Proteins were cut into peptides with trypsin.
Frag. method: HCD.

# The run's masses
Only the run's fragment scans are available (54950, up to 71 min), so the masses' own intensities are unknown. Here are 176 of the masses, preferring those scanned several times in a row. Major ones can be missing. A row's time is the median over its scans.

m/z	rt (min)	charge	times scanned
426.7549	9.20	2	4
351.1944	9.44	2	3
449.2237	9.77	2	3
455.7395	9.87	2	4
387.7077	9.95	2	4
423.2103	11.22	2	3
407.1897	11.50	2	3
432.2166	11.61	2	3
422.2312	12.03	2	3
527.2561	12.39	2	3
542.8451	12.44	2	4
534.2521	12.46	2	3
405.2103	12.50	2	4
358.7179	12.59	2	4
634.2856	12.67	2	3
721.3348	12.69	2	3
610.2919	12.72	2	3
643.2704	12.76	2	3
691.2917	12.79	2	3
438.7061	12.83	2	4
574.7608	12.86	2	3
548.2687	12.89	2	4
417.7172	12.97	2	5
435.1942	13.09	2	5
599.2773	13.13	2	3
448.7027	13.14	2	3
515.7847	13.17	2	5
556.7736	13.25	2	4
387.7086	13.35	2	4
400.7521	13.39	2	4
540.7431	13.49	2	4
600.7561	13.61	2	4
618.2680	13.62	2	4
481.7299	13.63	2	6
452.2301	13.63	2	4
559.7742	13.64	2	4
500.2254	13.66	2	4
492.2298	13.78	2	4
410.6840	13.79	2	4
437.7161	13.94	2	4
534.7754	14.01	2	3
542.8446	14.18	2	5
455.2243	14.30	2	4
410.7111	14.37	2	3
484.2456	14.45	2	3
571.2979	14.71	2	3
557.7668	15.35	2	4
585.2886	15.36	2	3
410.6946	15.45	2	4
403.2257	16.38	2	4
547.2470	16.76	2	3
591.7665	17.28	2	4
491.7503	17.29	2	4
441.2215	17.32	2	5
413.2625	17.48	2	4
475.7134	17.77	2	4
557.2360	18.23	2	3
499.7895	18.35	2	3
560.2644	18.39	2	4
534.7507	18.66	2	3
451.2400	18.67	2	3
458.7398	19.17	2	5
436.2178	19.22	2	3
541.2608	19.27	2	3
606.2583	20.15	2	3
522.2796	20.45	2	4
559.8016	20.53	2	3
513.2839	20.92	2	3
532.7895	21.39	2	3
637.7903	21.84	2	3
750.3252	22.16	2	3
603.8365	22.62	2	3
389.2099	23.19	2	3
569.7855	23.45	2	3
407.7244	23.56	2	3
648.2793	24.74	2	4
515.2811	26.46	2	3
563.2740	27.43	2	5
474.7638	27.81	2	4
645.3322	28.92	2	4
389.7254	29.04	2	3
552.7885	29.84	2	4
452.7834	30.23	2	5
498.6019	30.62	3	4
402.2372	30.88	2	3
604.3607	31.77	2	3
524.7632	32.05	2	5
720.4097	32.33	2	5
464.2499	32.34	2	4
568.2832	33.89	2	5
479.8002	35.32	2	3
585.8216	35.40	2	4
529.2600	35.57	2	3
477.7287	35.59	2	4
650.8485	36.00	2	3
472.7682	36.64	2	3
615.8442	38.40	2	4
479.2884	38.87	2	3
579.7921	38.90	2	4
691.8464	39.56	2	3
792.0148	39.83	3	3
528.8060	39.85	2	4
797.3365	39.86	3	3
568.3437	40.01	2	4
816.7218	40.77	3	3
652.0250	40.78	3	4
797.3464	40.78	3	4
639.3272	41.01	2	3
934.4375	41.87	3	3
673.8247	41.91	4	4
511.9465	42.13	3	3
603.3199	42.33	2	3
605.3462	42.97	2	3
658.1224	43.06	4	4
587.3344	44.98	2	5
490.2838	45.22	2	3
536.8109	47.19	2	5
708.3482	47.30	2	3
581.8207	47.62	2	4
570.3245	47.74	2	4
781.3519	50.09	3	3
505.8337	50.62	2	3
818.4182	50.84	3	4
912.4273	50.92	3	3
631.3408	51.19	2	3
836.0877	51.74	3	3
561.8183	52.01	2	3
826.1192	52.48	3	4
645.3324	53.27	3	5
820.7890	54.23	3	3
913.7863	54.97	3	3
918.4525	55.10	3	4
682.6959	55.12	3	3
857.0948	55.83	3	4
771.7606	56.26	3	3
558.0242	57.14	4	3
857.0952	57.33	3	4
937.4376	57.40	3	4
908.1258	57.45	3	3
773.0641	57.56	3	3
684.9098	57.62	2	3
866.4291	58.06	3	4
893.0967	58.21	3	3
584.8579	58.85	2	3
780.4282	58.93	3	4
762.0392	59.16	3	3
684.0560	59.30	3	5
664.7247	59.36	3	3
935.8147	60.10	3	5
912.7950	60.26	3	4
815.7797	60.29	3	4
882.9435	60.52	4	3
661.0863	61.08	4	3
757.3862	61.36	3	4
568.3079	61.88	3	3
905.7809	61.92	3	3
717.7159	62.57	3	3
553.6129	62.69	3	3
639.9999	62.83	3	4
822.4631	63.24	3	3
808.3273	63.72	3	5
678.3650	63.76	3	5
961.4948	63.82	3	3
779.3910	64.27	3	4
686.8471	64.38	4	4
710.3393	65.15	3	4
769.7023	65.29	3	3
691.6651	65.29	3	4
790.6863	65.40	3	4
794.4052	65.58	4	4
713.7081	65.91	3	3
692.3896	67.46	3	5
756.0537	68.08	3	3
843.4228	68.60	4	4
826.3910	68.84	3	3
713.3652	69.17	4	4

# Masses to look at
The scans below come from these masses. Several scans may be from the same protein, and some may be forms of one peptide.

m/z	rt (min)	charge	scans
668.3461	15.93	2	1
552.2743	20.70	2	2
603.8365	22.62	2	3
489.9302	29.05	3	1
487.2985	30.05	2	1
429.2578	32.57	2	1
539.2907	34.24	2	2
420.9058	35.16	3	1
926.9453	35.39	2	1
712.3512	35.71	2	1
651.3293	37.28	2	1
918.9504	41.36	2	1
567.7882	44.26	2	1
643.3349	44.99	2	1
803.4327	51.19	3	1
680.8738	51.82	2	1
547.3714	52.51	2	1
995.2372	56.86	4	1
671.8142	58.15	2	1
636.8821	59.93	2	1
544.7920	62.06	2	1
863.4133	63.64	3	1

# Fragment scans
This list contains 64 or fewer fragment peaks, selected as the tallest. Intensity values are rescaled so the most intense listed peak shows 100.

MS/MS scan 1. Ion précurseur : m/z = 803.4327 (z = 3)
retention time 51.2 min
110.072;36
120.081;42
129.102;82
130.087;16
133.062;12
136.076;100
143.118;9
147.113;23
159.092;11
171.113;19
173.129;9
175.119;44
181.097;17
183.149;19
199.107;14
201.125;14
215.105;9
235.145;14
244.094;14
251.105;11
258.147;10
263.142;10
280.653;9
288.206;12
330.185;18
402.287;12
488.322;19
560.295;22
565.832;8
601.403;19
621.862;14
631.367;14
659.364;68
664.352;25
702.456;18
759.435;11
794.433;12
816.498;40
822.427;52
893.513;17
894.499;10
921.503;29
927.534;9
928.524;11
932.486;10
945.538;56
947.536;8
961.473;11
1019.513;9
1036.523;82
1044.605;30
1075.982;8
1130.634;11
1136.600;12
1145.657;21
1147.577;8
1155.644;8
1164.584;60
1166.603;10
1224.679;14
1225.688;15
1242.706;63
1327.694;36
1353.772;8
Identified fragments: 175.119 [y1], 288.206 [y2], 488.322 [y4], 601.403 [y5], 702.456 [y6], 816.498 [y7], 945.538 [y8], 1044.605 [y9], 1145.657 [y10], 1242.706 [y11], 621.862 [y11++], 560.295 [b4], 280.653 [b4++], 659.364 [b5], 330.185 [b5++], 822.427 [b6], 921.503 [b7], 1036.523 [b8], 1164.584 [b9], 927.534 [y8-H2O], 1225.688 [y11-NH3], 631.367 [a5], 794.433 [a6], 171.113 [int PT-CO], 173.129 [int TV-CO], 181.097 [int PT-H2O], 199.107 [int PT], 201.125 [int TV], 215.105 [int VD], 235.145 [int VY-CO], 244.094 [int DQ], 263.142 [int VY], 120.081 [imm(F)], 136.076 [imm(Y)]
Top candidate: RFQQVYVDQPTVENTISILR with an M+2 precursor
Posterior probability: 99%

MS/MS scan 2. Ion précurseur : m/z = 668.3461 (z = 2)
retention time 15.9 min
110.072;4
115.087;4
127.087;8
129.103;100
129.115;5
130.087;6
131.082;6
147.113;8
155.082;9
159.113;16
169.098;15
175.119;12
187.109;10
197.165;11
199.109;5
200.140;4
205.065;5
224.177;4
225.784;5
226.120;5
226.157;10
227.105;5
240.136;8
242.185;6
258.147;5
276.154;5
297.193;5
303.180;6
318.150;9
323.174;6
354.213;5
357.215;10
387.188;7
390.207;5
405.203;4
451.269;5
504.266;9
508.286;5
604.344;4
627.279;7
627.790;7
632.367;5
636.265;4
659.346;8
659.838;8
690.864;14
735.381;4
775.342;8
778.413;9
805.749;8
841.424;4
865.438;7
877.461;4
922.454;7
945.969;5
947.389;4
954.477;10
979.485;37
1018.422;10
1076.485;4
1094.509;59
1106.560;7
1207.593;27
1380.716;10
Identified fragments: 175.119 [y1], 390.207 [y3], 604.344 [y5], 778.413 [y7], 865.438 [y8], 922.454 [y9], 979.485 [y10], 1094.509 [y11], 1207.593 [y12], 242.185 [b2], 357.215 [b3], 1076.485 [y11-H2O], 224.177 [b2-H2O], 659.346 [parent-H2O++], 659.838 [parent-NH3++], 129.115 [imm(R)]
Top candidate: KLDGGSSSTLTNR
Posterior probability: 99%

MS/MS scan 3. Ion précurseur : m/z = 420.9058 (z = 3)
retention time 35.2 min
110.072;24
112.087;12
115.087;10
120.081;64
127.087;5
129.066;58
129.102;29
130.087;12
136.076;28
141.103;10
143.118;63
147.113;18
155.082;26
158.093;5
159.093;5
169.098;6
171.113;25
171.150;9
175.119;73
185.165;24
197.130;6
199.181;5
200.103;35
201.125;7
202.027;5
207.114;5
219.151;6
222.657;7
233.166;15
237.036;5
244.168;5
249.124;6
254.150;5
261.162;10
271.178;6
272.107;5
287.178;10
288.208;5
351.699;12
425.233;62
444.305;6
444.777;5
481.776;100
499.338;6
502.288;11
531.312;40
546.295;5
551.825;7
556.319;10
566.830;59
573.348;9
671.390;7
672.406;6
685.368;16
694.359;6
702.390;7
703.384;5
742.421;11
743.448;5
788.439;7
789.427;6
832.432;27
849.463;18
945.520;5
Identified fragments: 175.119 [y1], 444.305 [y3], 222.657 [y3++], 573.348 [y4], 287.178 [y4++], 702.390 [y5], 351.699 [y5++], 849.463 [y6], 425.233 [y6++], 481.776 [y7++], 531.312 [y8++], 566.830 [y9++], 129.066 [b2], 200.103 [b3], 158.093 [y1-NH3], 556.319 [y4-NH3], 685.368 [y5-NH3], 832.432 [y6-NH3], 945.520 [y7-NH3], 143.118 [int AV-CO], 171.113 [int AV], 233.166 [int IF-CO], 261.162 [int IF], 112.087 [imm(R-NH3)], 120.081 [imm(F)]
Top candidate: GAAVIFEEIRR
Posterior probability: 99%

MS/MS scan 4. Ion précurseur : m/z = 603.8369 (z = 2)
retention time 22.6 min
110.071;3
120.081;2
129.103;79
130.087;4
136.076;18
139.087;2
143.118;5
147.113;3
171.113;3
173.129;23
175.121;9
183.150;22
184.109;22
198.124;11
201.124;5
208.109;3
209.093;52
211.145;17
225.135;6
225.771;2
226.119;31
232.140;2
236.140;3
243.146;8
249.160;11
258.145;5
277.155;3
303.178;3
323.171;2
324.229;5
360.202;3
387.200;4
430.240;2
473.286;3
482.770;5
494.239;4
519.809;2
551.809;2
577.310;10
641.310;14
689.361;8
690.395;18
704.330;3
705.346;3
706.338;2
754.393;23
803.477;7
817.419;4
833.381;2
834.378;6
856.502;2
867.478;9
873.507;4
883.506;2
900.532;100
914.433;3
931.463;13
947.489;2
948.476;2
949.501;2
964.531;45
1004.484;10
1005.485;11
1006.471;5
Identified fragments: 175.121 [y1], 494.239 [y4], 641.310 [y5], 754.393 [y6], 867.478 [y7], 964.531 [y8], 482.770 [y8++], 243.146 [b2], 430.240 [y4-CH4SO], 577.310 [y5-CH4SO], 690.395 [y6-CH4SO], 803.477 [y7-CH4SO], 900.532 [y8-CH4SO], 225.135 [b2-H2O], 226.119 [b2-NH3], 323.171 [b3-NH3], 324.229 [int PII], 120.081 [imm(F)]
Top candidate: NKPIIFTM[Oxidation]AR
Posterior probability: 65%
Other possibilities: NKPILFTM[Oxidation]AR, 30%
Mass alone cannot separate the I and L versions.

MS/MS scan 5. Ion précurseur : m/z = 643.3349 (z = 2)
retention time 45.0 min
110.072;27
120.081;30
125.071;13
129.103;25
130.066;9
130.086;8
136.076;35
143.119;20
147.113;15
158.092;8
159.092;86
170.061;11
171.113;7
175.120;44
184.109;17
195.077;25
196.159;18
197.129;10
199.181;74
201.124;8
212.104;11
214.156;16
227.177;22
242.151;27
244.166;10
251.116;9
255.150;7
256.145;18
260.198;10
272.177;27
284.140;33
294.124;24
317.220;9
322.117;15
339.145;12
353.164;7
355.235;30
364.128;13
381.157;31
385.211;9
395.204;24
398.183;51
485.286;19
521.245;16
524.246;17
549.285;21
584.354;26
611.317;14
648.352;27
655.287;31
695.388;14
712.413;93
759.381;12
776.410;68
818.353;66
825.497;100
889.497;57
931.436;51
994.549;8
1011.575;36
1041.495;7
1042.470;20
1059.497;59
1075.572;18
Identified fragments: 175.120 [y1], 395.204 [y3], 524.246 [y4], 655.287 [y5], 818.353 [y6], 931.436 [y7], 1059.497 [y8], 227.177 [b2], 355.235 [b3], 158.092 [y1-NH3], 1041.495 [y8-H2O], 1042.470 [y8-NH3], 521.245 [y8-H2O++], 199.181 [a2], 136.076 [imm(Y)]
Top candidate: IIQLYMEGYR
Posterior probability: 99%

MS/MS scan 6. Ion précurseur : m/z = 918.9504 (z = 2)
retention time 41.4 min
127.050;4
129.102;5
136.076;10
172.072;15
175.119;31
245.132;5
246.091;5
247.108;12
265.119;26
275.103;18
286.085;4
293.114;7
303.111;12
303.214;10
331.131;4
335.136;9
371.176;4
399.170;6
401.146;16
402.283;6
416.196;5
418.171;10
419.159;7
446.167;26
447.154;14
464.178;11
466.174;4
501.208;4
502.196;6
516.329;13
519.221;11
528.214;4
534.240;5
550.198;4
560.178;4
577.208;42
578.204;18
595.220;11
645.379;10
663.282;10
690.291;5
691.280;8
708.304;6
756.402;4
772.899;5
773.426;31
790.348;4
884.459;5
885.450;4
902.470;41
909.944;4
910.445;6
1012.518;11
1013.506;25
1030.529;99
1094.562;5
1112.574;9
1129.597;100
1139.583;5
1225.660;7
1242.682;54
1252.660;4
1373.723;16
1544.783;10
Identified fragments: 175.119 [y1], 303.214 [y2], 402.283 [y3], 516.329 [y4], 773.426 [y6], 902.470 [y7], 1030.529 [y8], 1129.597 [y9], 1242.682 [y10], 1373.723 [y11], 1544.783 [y13], 772.899 [y13++], 293.114 [b2], 464.178 [b4], 595.220 [b5], 708.304 [b6], 756.402 [y6-NH3], 884.459 [y7-H2O], 885.450 [y7-NH3], 1012.518 [y8-H2O], 1013.506 [y8-NH3], 1112.574 [y9-NH3], 1225.660 [y10-NH3], 275.103 [b2-H2O], 446.167 [b4-H2O], 447.154 [b4-NH3], 577.208 [b5-H2O], 690.291 [b6-H2O], 691.280 [b6-NH3], 790.348 [b7-NH3], 265.119 [a2], 909.944 [parent-H2O++], 910.445 [parent-NH3++], 172.072 [int GN], 245.132 [int ML], 246.091 [int NM], 303.111 [int GNM], 335.136 [int YGN], 416.196 [int GNML], 466.174 [int YGNM], 136.076 [imm(Y)]
Top candidate: EYGNMLVQEQENVKR
Posterior probability: 99%

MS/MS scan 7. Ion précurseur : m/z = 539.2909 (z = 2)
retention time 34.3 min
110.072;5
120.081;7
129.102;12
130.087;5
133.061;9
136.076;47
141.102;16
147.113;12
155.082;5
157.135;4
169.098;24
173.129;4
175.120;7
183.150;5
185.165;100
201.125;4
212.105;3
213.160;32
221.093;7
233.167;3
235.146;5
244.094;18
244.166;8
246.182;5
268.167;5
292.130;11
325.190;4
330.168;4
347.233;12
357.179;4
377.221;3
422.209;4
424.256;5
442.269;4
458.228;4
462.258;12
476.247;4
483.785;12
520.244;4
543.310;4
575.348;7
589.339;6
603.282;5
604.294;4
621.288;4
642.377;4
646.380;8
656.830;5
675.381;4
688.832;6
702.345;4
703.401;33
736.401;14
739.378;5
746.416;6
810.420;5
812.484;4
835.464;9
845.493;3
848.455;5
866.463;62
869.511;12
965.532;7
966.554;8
Identified fragments: 147.113 [y1], 422.209 [y3], 739.378 [y6], 810.420 [y7], 169.098 [b2], 268.167 [b3], 129.102 [y1-H2O], 130.087 [y1-NH3], 675.381 [y6-CH4SO], 746.416 [y7-CH4SO], 845.493 [y8-CH4SO], 141.102 [a2], 120.081 [imm(F)]
Top candidate: PAVAGFLM[Oxidation]QK
Posterior probability: 70%

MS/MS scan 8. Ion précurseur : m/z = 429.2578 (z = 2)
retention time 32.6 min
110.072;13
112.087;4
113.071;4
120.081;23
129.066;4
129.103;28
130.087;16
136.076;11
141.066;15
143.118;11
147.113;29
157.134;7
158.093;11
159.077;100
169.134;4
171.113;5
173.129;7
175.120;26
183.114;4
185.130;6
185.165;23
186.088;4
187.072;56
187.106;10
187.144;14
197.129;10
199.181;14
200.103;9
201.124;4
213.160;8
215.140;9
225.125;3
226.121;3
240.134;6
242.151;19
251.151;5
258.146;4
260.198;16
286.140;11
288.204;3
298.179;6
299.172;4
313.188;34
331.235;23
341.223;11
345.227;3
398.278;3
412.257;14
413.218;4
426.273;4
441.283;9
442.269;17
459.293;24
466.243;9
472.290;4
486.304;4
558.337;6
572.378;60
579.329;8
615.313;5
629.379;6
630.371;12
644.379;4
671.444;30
Identified fragments: 147.113 [y1], 260.198 [y2], 331.235 [y3], 459.293 [y4], 572.378 [y5], 671.444 [y6], 187.072 [b2], 286.140 [b3], 129.103 [y1-H2O], 130.087 [y1-NH3], 441.283 [y4-H2O], 442.269 [y4-NH3], 159.077 [a2], 258.146 [a3], 143.118 [int AV-CO], 157.134 [int AL-CO], 171.113 [int AV], 185.130 [int AL], 185.165 [int VI-CO], 200.103 [int QA], 213.160 [int VI], 242.151 [int IQ], 313.188 [int IQA], 412.257 [int AVIQ], 426.273 [int IQAL]
Top candidate: DAVIQALK
Posterior probability: 95%

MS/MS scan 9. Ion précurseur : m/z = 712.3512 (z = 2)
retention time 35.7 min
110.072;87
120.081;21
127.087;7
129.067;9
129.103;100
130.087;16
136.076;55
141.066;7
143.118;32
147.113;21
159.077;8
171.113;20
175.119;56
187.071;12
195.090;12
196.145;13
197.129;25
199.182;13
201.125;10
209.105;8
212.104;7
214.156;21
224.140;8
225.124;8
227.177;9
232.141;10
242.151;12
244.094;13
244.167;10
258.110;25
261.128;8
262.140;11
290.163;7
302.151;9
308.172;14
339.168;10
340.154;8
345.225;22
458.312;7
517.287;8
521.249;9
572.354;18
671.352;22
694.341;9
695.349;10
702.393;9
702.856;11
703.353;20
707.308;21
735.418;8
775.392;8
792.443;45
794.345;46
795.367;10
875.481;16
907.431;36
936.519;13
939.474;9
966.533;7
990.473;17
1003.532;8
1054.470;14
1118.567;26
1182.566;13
Identified fragments: 175.119 [y1], 345.225 [y3], 458.312 [y4], 572.354 [y5], 735.418 [y6], 792.443 [y7], 939.474 [y8], 1182.566 [y10], 242.151 [b2], 875.481 [y8-CH4SO], 1003.532 [y9-CH4SO], 1118.567 [y10-CH4SO], 224.140 [b2-H2O], 225.124 [b2-NH3], 339.168 [b3-H2O], 340.154 [b3-NH3], 214.156 [a2], 703.353 [parent-H2O++], 136.076 [imm(Y)]
Top candidate: QLDQM[Oxidation]GYNIGIR
Posterior probability: 99%

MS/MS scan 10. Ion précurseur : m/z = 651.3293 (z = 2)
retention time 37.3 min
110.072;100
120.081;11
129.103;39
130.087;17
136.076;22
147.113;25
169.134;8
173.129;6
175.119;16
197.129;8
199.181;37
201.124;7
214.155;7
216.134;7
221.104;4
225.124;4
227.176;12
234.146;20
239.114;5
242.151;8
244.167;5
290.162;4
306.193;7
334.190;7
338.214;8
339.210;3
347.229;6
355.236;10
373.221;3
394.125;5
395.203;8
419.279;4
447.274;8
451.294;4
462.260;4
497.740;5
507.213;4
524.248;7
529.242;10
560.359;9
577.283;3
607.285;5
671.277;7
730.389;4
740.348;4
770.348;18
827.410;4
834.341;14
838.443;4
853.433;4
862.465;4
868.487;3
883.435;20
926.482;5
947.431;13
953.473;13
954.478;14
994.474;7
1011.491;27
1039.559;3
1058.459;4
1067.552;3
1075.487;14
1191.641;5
Relative to scan 5, the neutral mass is about 15.99 Da heavier. Recurring here: scan 5's b2, b3, y1, y3 and y4. Shifted by that mass: scan 5's y5 to 671.277, y6 to 834.341, y7 to 947.431, y8 to 1075.487.
Identified fragments: 175.119 [y1], 395.203 [y3], 524.248 [y4], 671.277 [y5], 834.341 [y6], 947.431 [y7], 1075.487 [y8], 227.176 [b2], 355.236 [b3], 507.213 [y4-NH3], 607.285 [y5-CH4SO], 770.348 [y6-CH4SO], 883.435 [y7-CH4SO], 1011.491 [y8-CH4SO], 1058.459 [y8-NH3], 529.242 [y8-H2O++], 338.214 [b3-NH3], 451.294 [b4-NH3], 199.181 [a2], 136.076 [imm(Y)]
Top candidate: IIQLYM[Oxidation]EGYR
Posterior probability: 99%

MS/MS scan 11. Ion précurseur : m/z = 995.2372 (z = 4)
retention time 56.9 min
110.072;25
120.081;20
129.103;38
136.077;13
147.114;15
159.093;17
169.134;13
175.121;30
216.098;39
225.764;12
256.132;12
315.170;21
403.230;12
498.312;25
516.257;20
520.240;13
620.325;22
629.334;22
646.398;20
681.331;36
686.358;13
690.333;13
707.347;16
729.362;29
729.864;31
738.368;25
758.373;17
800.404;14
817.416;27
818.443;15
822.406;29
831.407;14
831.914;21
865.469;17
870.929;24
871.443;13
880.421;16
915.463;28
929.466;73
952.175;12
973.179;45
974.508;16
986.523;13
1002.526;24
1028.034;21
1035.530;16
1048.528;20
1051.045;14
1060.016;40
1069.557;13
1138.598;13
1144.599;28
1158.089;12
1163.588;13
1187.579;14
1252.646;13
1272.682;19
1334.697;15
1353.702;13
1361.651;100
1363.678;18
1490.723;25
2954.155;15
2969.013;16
Identified fragments: 175.121 [y1], 403.230 [y3], 818.443 [y7], 1163.588 [y10], 1361.651 [y12], 681.331 [y12++], 1490.723 [y13], 1060.016 [y19++], 1158.089 [y21++], 498.312 [b4], 865.469 [b7], 1002.526 [b8], 629.334 [b11++], 738.368 [b13++], 831.407 [b14++], 929.466 [b16++], 1138.598 [b10-H2O], 620.325 [b11-H2O++], 729.362 [b13-H2O++], 729.864 [b13-NH3++], 822.406 [b14-H2O++], 870.929 [b15-H2O++], 1048.528 [b19-NH3++], 256.132 [int GPT], 516.257 [int PGTLM[Oxidation]], 110.072 [imm(H)], 120.081 [imm(F)], 136.077 [imm(Y)], 159.093 [imm(W)], 831.914 [b14++ 13C]
Top candidate: RLIDYGFHGPTMSWPVPGTLM[Oxidation]IEPTESESKAELDR with an M+2 precursor
Posterior probability: 50%
Other possibilities: RLIDYGFHGPTMSWPVP[Oxidation]GTLMIEPTESESKAELDR with an M+2 precursor, 40%
The peaks do not settle the modification site.

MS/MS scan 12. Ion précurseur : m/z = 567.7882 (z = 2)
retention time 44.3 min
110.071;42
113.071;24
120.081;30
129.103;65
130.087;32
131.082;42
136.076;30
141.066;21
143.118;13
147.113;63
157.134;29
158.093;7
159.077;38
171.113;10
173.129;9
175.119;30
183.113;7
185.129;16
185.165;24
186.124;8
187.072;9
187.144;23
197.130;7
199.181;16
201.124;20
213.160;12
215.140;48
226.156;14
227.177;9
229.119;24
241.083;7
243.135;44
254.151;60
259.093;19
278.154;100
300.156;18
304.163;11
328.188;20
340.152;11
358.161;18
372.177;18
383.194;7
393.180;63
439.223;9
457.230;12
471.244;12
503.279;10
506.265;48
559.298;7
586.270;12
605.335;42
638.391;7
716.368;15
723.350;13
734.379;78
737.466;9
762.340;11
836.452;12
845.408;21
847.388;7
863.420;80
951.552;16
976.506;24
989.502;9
Identified fragments: 147.113 [y1], 278.154 [y2], 393.180 [y3], 506.265 [y4], 605.335 [y5], 734.379 [y6], 863.420 [y7], 976.506 [y8], 159.077 [b2], 129.103 [y1-H2O], 130.087 [y1-NH3], 716.368 [y6-H2O], 845.408 [y7-H2O], 141.066 [b2-H2O], 254.151 [b3-H2O], 383.194 [b4-H2O], 131.082 [a2], 185.165 [int VI-CO], 187.144 [int TL-CO], 197.130 [int TL-H2O], 201.124 [int EV-CO], 213.160 [int VI], 215.140 [int TL], 229.119 [int EV], 241.083 [int EE-H2O], 243.135 [int LE], 259.093 [int EE], 328.188 [int VID], 340.152 [int EEV-H2O], 358.161 [int EEV], 372.177 [int LEE], 457.230 [int EVID], 471.244 [int LEEV]
Top candidate: GTLEEVIDMK
Posterior probability: 99%

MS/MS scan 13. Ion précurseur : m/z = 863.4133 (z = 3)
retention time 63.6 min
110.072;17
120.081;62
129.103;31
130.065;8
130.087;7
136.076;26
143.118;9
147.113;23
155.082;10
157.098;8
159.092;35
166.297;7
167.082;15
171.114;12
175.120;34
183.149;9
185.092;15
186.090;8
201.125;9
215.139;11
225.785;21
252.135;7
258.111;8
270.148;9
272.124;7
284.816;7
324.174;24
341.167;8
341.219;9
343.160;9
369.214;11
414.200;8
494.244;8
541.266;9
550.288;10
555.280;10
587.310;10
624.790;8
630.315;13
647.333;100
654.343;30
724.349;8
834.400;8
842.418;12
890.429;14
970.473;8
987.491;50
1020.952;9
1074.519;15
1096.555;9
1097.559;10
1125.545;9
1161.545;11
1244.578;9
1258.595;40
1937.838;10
Identified fragments: 175.120 [y1], 550.288 [y4], 647.333 [y5], 324.174 [y5++], 890.429 [y7], 987.491 [y8], 494.244 [y8++], 1074.519 [y9], 1161.545 [y10], 1258.595 [y11], 171.114 [b2], 555.280 [b6], 654.343 [b7], 630.315 [y5-NH3], 970.473 [y8-NH3], 143.118 [a2], 129.103 [int VG-CO], 155.082 [int PG], 157.098 [int VG], 167.082 [int SP-H2O], 185.092 [int SP], 258.111 [int QE], 272.124 [int SPS], 369.214 [int PTAV], 414.200 [int VGQE], 120.081 [imm(F)], 159.092 [imm(W)]
Top candidate: IGDPTAVGQEQFSPSSPGWPPFMR
Posterior probability: 90%

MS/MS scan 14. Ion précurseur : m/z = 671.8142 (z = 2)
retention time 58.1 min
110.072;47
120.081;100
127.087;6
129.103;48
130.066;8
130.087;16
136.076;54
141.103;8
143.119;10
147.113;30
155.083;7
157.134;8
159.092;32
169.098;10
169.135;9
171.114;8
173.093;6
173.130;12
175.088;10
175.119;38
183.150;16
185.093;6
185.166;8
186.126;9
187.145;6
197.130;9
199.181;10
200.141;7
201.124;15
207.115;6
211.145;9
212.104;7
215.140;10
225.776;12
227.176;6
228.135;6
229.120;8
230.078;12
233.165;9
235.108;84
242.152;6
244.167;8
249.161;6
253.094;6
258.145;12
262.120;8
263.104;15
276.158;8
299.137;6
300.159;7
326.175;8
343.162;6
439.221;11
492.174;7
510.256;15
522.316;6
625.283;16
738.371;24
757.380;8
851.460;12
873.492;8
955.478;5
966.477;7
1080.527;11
Identified fragments: 147.113 [y1], 276.158 [y2], 439.221 [y3], 510.256 [y4], 625.283 [y5], 738.371 [y6], 851.460 [y7], 966.477 [y8], 1080.527 [y9], 263.104 [b2], 492.174 [b4], 129.103 [y1-H2O], 130.087 [y1-NH3], 258.145 [y2-H2O], 235.108 [a2], 199.181 [int IL-CO], 201.124 [int DI-CO], 227.176 [int IL], 229.120 [int DI], 230.078 [int ND], 262.120 [int FN], 300.159 [int LDA], 343.162 [int NDI], 120.081 [imm(F)], 136.076 [imm(Y)]
Top candidate: DFNDILDAYEK
Posterior probability: 99%

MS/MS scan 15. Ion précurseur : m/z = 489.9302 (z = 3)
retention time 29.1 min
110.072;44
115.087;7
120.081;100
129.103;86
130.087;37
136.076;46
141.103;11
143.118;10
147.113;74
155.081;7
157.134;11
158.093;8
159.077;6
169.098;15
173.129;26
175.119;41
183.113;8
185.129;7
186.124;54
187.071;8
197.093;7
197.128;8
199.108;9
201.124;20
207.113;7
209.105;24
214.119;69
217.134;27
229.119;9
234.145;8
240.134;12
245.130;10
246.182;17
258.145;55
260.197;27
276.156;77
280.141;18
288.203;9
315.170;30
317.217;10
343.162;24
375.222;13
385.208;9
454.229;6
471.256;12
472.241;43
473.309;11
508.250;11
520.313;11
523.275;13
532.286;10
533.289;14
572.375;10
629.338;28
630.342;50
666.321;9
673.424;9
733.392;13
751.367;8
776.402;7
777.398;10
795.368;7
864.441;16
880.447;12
Identified fragments: 147.113 [y1], 260.197 [y2], 473.309 [y4], 572.375 [y5], 673.424 [y6], 630.342 [y12++], 209.105 [b2], 280.141 [b3], 508.250 [b5], 666.321 [b7], 795.368 [b8], 129.103 [y1-H2O], 130.087 [y1-NH3], 110.072 [imm(H)]
Top candidate: AHALDTGETVNVLK
Posterior probability: 99%

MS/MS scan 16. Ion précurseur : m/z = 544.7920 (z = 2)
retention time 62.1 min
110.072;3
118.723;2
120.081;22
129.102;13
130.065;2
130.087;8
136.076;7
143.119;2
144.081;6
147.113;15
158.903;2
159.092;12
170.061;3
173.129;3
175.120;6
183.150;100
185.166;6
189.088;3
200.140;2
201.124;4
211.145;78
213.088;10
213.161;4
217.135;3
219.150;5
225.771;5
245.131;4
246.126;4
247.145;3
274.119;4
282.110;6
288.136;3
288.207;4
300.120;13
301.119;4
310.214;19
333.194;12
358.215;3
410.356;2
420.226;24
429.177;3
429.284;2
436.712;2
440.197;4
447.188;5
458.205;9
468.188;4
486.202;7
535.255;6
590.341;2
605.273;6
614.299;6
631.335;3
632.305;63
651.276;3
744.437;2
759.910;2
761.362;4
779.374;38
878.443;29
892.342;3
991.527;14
Identified fragments: 147.113 [y1], 333.194 [y2], 420.226 [y3], 535.255 [y4], 632.305 [y5], 779.374 [y6], 878.443 [y7], 991.527 [y8], 211.145 [b2], 310.214 [b3], 129.102 [y1-H2O], 130.087 [y1-NH3], 614.299 [y5-H2O], 761.362 [y6-H2O], 183.150 [a2], 185.166 [int LV-CO], 213.088 [int PD], 213.161 [int LV], 217.135 [int FP-CO], 219.150 [int VF-CO], 245.131 [int FP], 246.126 [int SW-CO], 247.145 [int VF], 274.119 [int SW], 282.110 [int PDS-H2O], 300.120 [int PDS], 447.188 [int FPDS], 486.202 [int PDSW], 120.081 [imm(F)], 159.092 [imm(W)]
Top candidate: PLVFPDSWK
Posterior probability: 99%

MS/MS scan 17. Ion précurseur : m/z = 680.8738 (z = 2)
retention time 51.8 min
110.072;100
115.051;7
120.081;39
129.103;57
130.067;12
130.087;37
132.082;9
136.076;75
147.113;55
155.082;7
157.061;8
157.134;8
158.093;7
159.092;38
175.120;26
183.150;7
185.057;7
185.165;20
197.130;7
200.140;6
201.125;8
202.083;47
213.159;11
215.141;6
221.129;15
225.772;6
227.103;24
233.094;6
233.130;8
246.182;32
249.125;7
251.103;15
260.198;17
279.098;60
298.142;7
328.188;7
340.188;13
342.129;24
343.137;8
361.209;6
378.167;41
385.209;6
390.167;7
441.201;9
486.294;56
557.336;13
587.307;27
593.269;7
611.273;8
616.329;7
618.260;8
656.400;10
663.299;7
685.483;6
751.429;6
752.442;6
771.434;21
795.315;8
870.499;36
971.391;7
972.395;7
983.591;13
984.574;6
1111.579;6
Identified fragments: 147.113 [y1], 260.198 [y2], 486.294 [y4], 557.336 [y5], 656.400 [y6], 771.434 [y7], 870.499 [y8], 983.591 [y9], 279.098 [b2], 378.167 [b3], 129.103 [y1-H2O], 130.087 [y1-NH3], 251.103 [a2], 298.142 [int APE], 328.188 [int DVI], 340.188 [int PEI], 385.209 [int VDVA], 136.076 [imm(Y)]
Top candidate: YDVIVDVAPEIK
Posterior probability: 99%

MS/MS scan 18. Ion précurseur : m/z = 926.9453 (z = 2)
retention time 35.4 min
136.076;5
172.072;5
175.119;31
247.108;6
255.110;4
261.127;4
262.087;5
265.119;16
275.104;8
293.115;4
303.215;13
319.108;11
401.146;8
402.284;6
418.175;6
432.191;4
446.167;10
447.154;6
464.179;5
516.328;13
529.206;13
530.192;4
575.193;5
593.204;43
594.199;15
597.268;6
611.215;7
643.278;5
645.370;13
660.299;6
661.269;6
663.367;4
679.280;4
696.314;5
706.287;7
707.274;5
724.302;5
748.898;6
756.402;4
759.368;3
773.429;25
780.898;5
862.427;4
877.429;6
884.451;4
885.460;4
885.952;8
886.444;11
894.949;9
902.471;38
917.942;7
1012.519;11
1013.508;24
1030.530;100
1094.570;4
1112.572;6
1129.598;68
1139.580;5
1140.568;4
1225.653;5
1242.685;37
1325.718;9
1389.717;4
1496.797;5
Against scan 6, the neutral mass is about 15.99 Da heavier. Shared peaks include scan 6's y2, y3, y4, y6, y7, y8, y9 and y10. Moved by the same mass, divided by the ion's charge: scan 6's b5 to 611.215, b6 to 724.302, y11 to 1389.717, y13++ to 780.898.
Identified fragments: 175.119 [y1], 303.215 [y2], 402.284 [y3], 516.328 [y4], 645.370 [y5], 773.429 [y6], 902.471 [y7], 1030.530 [y8], 1129.598 [y9], 1242.685 [y10], 1389.717 [y11], 780.898 [y13++], 862.427 [y14++], 293.115 [b2], 464.179 [b4], 611.215 [b5], 724.302 [b6], 756.402 [y6-NH3], 1012.519 [y8-H2O], 1013.508 [y8-NH3], 1112.572 [y9-NH3], 1225.653 [y10-NH3], 1325.718 [y11-CH4SO], 748.898 [y13-CH4SO++], 275.104 [b2-H2O], 446.167 [b4-H2O], 447.154 [b4-NH3], 593.204 [b5-H2O], 660.299 [b6-CH4SO], 706.287 [b6-H2O], 707.274 [b6-NH3], 759.368 [b7-CH4SO], 265.119 [a2], 894.949 [parent-CH4SO++], 917.942 [parent-H2O++], 172.072 [int GN], 261.127 [int M[Oxidation]L], 262.087 [int NM[Oxidation]], 319.108 [int GNM[Oxidation]], 432.191 [int GNM[Oxidation]L], 136.076 [imm(Y)]
Top candidate: EYGNM[Oxidation]LVQEQENVKR
Posterior probability: 99%

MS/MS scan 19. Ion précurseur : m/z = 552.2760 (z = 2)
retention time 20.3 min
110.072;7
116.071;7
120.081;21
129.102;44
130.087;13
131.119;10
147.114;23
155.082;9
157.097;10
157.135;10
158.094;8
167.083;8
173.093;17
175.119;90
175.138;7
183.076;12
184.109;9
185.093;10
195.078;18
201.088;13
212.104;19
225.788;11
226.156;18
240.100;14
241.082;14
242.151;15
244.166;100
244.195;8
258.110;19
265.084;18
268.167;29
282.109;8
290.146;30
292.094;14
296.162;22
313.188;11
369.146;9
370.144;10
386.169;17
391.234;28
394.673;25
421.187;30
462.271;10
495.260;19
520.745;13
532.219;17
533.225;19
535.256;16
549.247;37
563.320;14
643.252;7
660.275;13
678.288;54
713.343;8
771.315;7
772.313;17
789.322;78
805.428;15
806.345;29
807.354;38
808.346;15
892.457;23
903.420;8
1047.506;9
Identified fragments: 147.114 [y1], 244.166 [y2], 391.234 [y3], 462.271 [y4], 563.320 [y5], 805.428 [y7], 892.457 [y8], 495.260 [y9++], 212.104 [b2], 129.102 [y1-H2O], 130.087 [y1-NH3], 226.156 [y2-H2O], 195.078 [b2-NH3], 282.109 [b3-NH3], 184.109 [a2], 120.081 [imm(F)]
Top candidate: NPSNQTAFPK
Posterior probability: 99%

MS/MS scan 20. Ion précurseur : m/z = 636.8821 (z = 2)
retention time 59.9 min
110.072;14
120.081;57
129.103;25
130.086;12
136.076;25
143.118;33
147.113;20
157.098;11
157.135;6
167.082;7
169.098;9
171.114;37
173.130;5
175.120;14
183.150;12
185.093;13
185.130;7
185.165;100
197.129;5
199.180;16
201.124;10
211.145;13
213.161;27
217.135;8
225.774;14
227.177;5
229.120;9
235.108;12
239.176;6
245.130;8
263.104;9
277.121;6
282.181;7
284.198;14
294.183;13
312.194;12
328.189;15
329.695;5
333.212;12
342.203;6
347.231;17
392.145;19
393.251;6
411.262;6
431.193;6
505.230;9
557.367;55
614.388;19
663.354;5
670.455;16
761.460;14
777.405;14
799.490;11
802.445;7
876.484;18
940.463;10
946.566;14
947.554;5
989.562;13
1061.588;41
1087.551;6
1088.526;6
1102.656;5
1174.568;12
Identified fragments: 147.113 [y1], 333.212 [y3], 614.388 [y6], 761.460 [y7], 876.484 [y8], 989.562 [y9], 1102.656 [y10], 171.114 [b2], 284.198 [b3], 129.103 [y1-H2O], 130.086 [y1-NH3], 143.118 [a2], 282.181 [int PAI], 342.203 [int LLD], 431.193 [int DFPA], 120.081 [imm(F)]
Top candidate: AVLLDFPAISVK
Posterior probability: 99%
Probable co-eluting peptide: VIDFELPITVK (2+, m/z 637.37): 213.161 [b2], 328.189 [b3], 347.231 [y3], 557.367 [y5], 670.455 [y6], 799.490 [y7], 946.566 [y8], 1061.588 [y9]

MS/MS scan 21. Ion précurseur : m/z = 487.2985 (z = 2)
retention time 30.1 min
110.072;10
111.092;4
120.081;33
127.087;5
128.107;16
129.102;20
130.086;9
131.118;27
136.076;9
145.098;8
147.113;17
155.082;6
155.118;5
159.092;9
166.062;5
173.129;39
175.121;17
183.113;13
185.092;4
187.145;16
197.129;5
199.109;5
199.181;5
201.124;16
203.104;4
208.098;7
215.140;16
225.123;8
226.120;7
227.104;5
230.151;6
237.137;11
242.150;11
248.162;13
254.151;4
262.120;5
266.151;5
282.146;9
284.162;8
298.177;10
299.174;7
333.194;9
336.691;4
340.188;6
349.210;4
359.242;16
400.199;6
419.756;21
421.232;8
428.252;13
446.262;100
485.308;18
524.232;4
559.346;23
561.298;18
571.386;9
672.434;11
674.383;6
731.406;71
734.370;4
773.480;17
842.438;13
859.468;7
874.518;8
Identified fragments: 147.113 [y1], 248.162 [y2], 349.210 [y3], 446.262 [y4], 559.346 [y5], 672.434 [y6], 773.480 [y7], 874.518 [y8], 201.124 [b2], 129.102 [y1-H2O], 130.086 [y1-NH3], 230.151 [y2-H2O], 428.252 [y4-H2O], 183.113 [b2-H2O], 284.162 [b3-H2O], 173.129 [a2]
Top candidate: VTTLIPTTK
Posterior probability: 99%

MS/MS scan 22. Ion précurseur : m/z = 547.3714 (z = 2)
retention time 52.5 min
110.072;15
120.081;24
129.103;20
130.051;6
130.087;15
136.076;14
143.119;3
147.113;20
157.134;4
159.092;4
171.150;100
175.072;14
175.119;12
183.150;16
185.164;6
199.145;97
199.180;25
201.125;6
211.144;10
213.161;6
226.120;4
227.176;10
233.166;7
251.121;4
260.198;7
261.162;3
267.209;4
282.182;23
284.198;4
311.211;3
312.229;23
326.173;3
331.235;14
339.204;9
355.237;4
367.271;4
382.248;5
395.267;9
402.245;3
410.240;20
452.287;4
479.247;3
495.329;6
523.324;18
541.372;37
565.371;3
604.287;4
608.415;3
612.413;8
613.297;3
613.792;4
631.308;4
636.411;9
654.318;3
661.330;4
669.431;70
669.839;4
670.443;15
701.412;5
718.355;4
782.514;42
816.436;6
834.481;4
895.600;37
Identified fragments: 147.113 [y1], 260.198 [y2], 331.235 [y3], 541.372 [y5], 612.413 [y6], 669.431 [y7], 782.514 [y8], 895.600 [y9], 199.145 [b2], 312.229 [b3], 129.103 [y1-H2O], 130.087 [y1-NH3], 171.150 [a2], 183.150 [int PI-CO], 185.164 [int VL-CO], 199.180 [int LL-CO], 211.144 [int PI], 213.161 [int VL], 226.120 [int GAP], 227.176 [int LL], 282.182 [int API], 284.198 [int LLG], 339.204 [int LGAP], 355.237 [int LLGA], 395.267 [int PIAI]
Top candidate: VVLLGAPIAIK
Posterior probability: 99%

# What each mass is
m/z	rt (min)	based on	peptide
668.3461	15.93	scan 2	KLDGGSSSTLTNR
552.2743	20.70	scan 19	NPSNQTAFPK
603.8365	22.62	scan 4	NKPIIFTM[Oxidation]AR (I or L uncertain)
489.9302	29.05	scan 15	AHALDTGETVNVLK
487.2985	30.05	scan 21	VTTLIPTTK
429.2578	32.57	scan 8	DAVIQALK
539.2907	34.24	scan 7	PAVAGFLM[Oxidation]QK (uncertain)
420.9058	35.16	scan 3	GAAVIFEEIRR
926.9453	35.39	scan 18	EYGNM[Oxidation]LVQEQENVKR
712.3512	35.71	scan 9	QLDQM[Oxidation]GYNIGIR
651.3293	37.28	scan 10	IIQLYM[Oxidation]EGYR
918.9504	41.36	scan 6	EYGNMLVQEQENVKR
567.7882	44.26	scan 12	GTLEEVIDMK
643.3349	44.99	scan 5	IIQLYMEGYR
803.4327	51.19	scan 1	RFQQVYVDQPTVENTISILR with an M+2 precursor
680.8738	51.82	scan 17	YDVIVDVAPEIK
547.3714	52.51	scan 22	VVLLGAPIAIK
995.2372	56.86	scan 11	RLIDYGFHGPTMSWPVPGTLM[Oxidation]IEPTESESKAELDR with an M+2 precursor (site uncertain)
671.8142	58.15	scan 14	DFNDILDAYEK
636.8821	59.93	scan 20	AVLLDFPAISVK
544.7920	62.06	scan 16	PLVFPDSWK
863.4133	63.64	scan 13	IGDPTAVGQEQFSPSSPGWPPFMR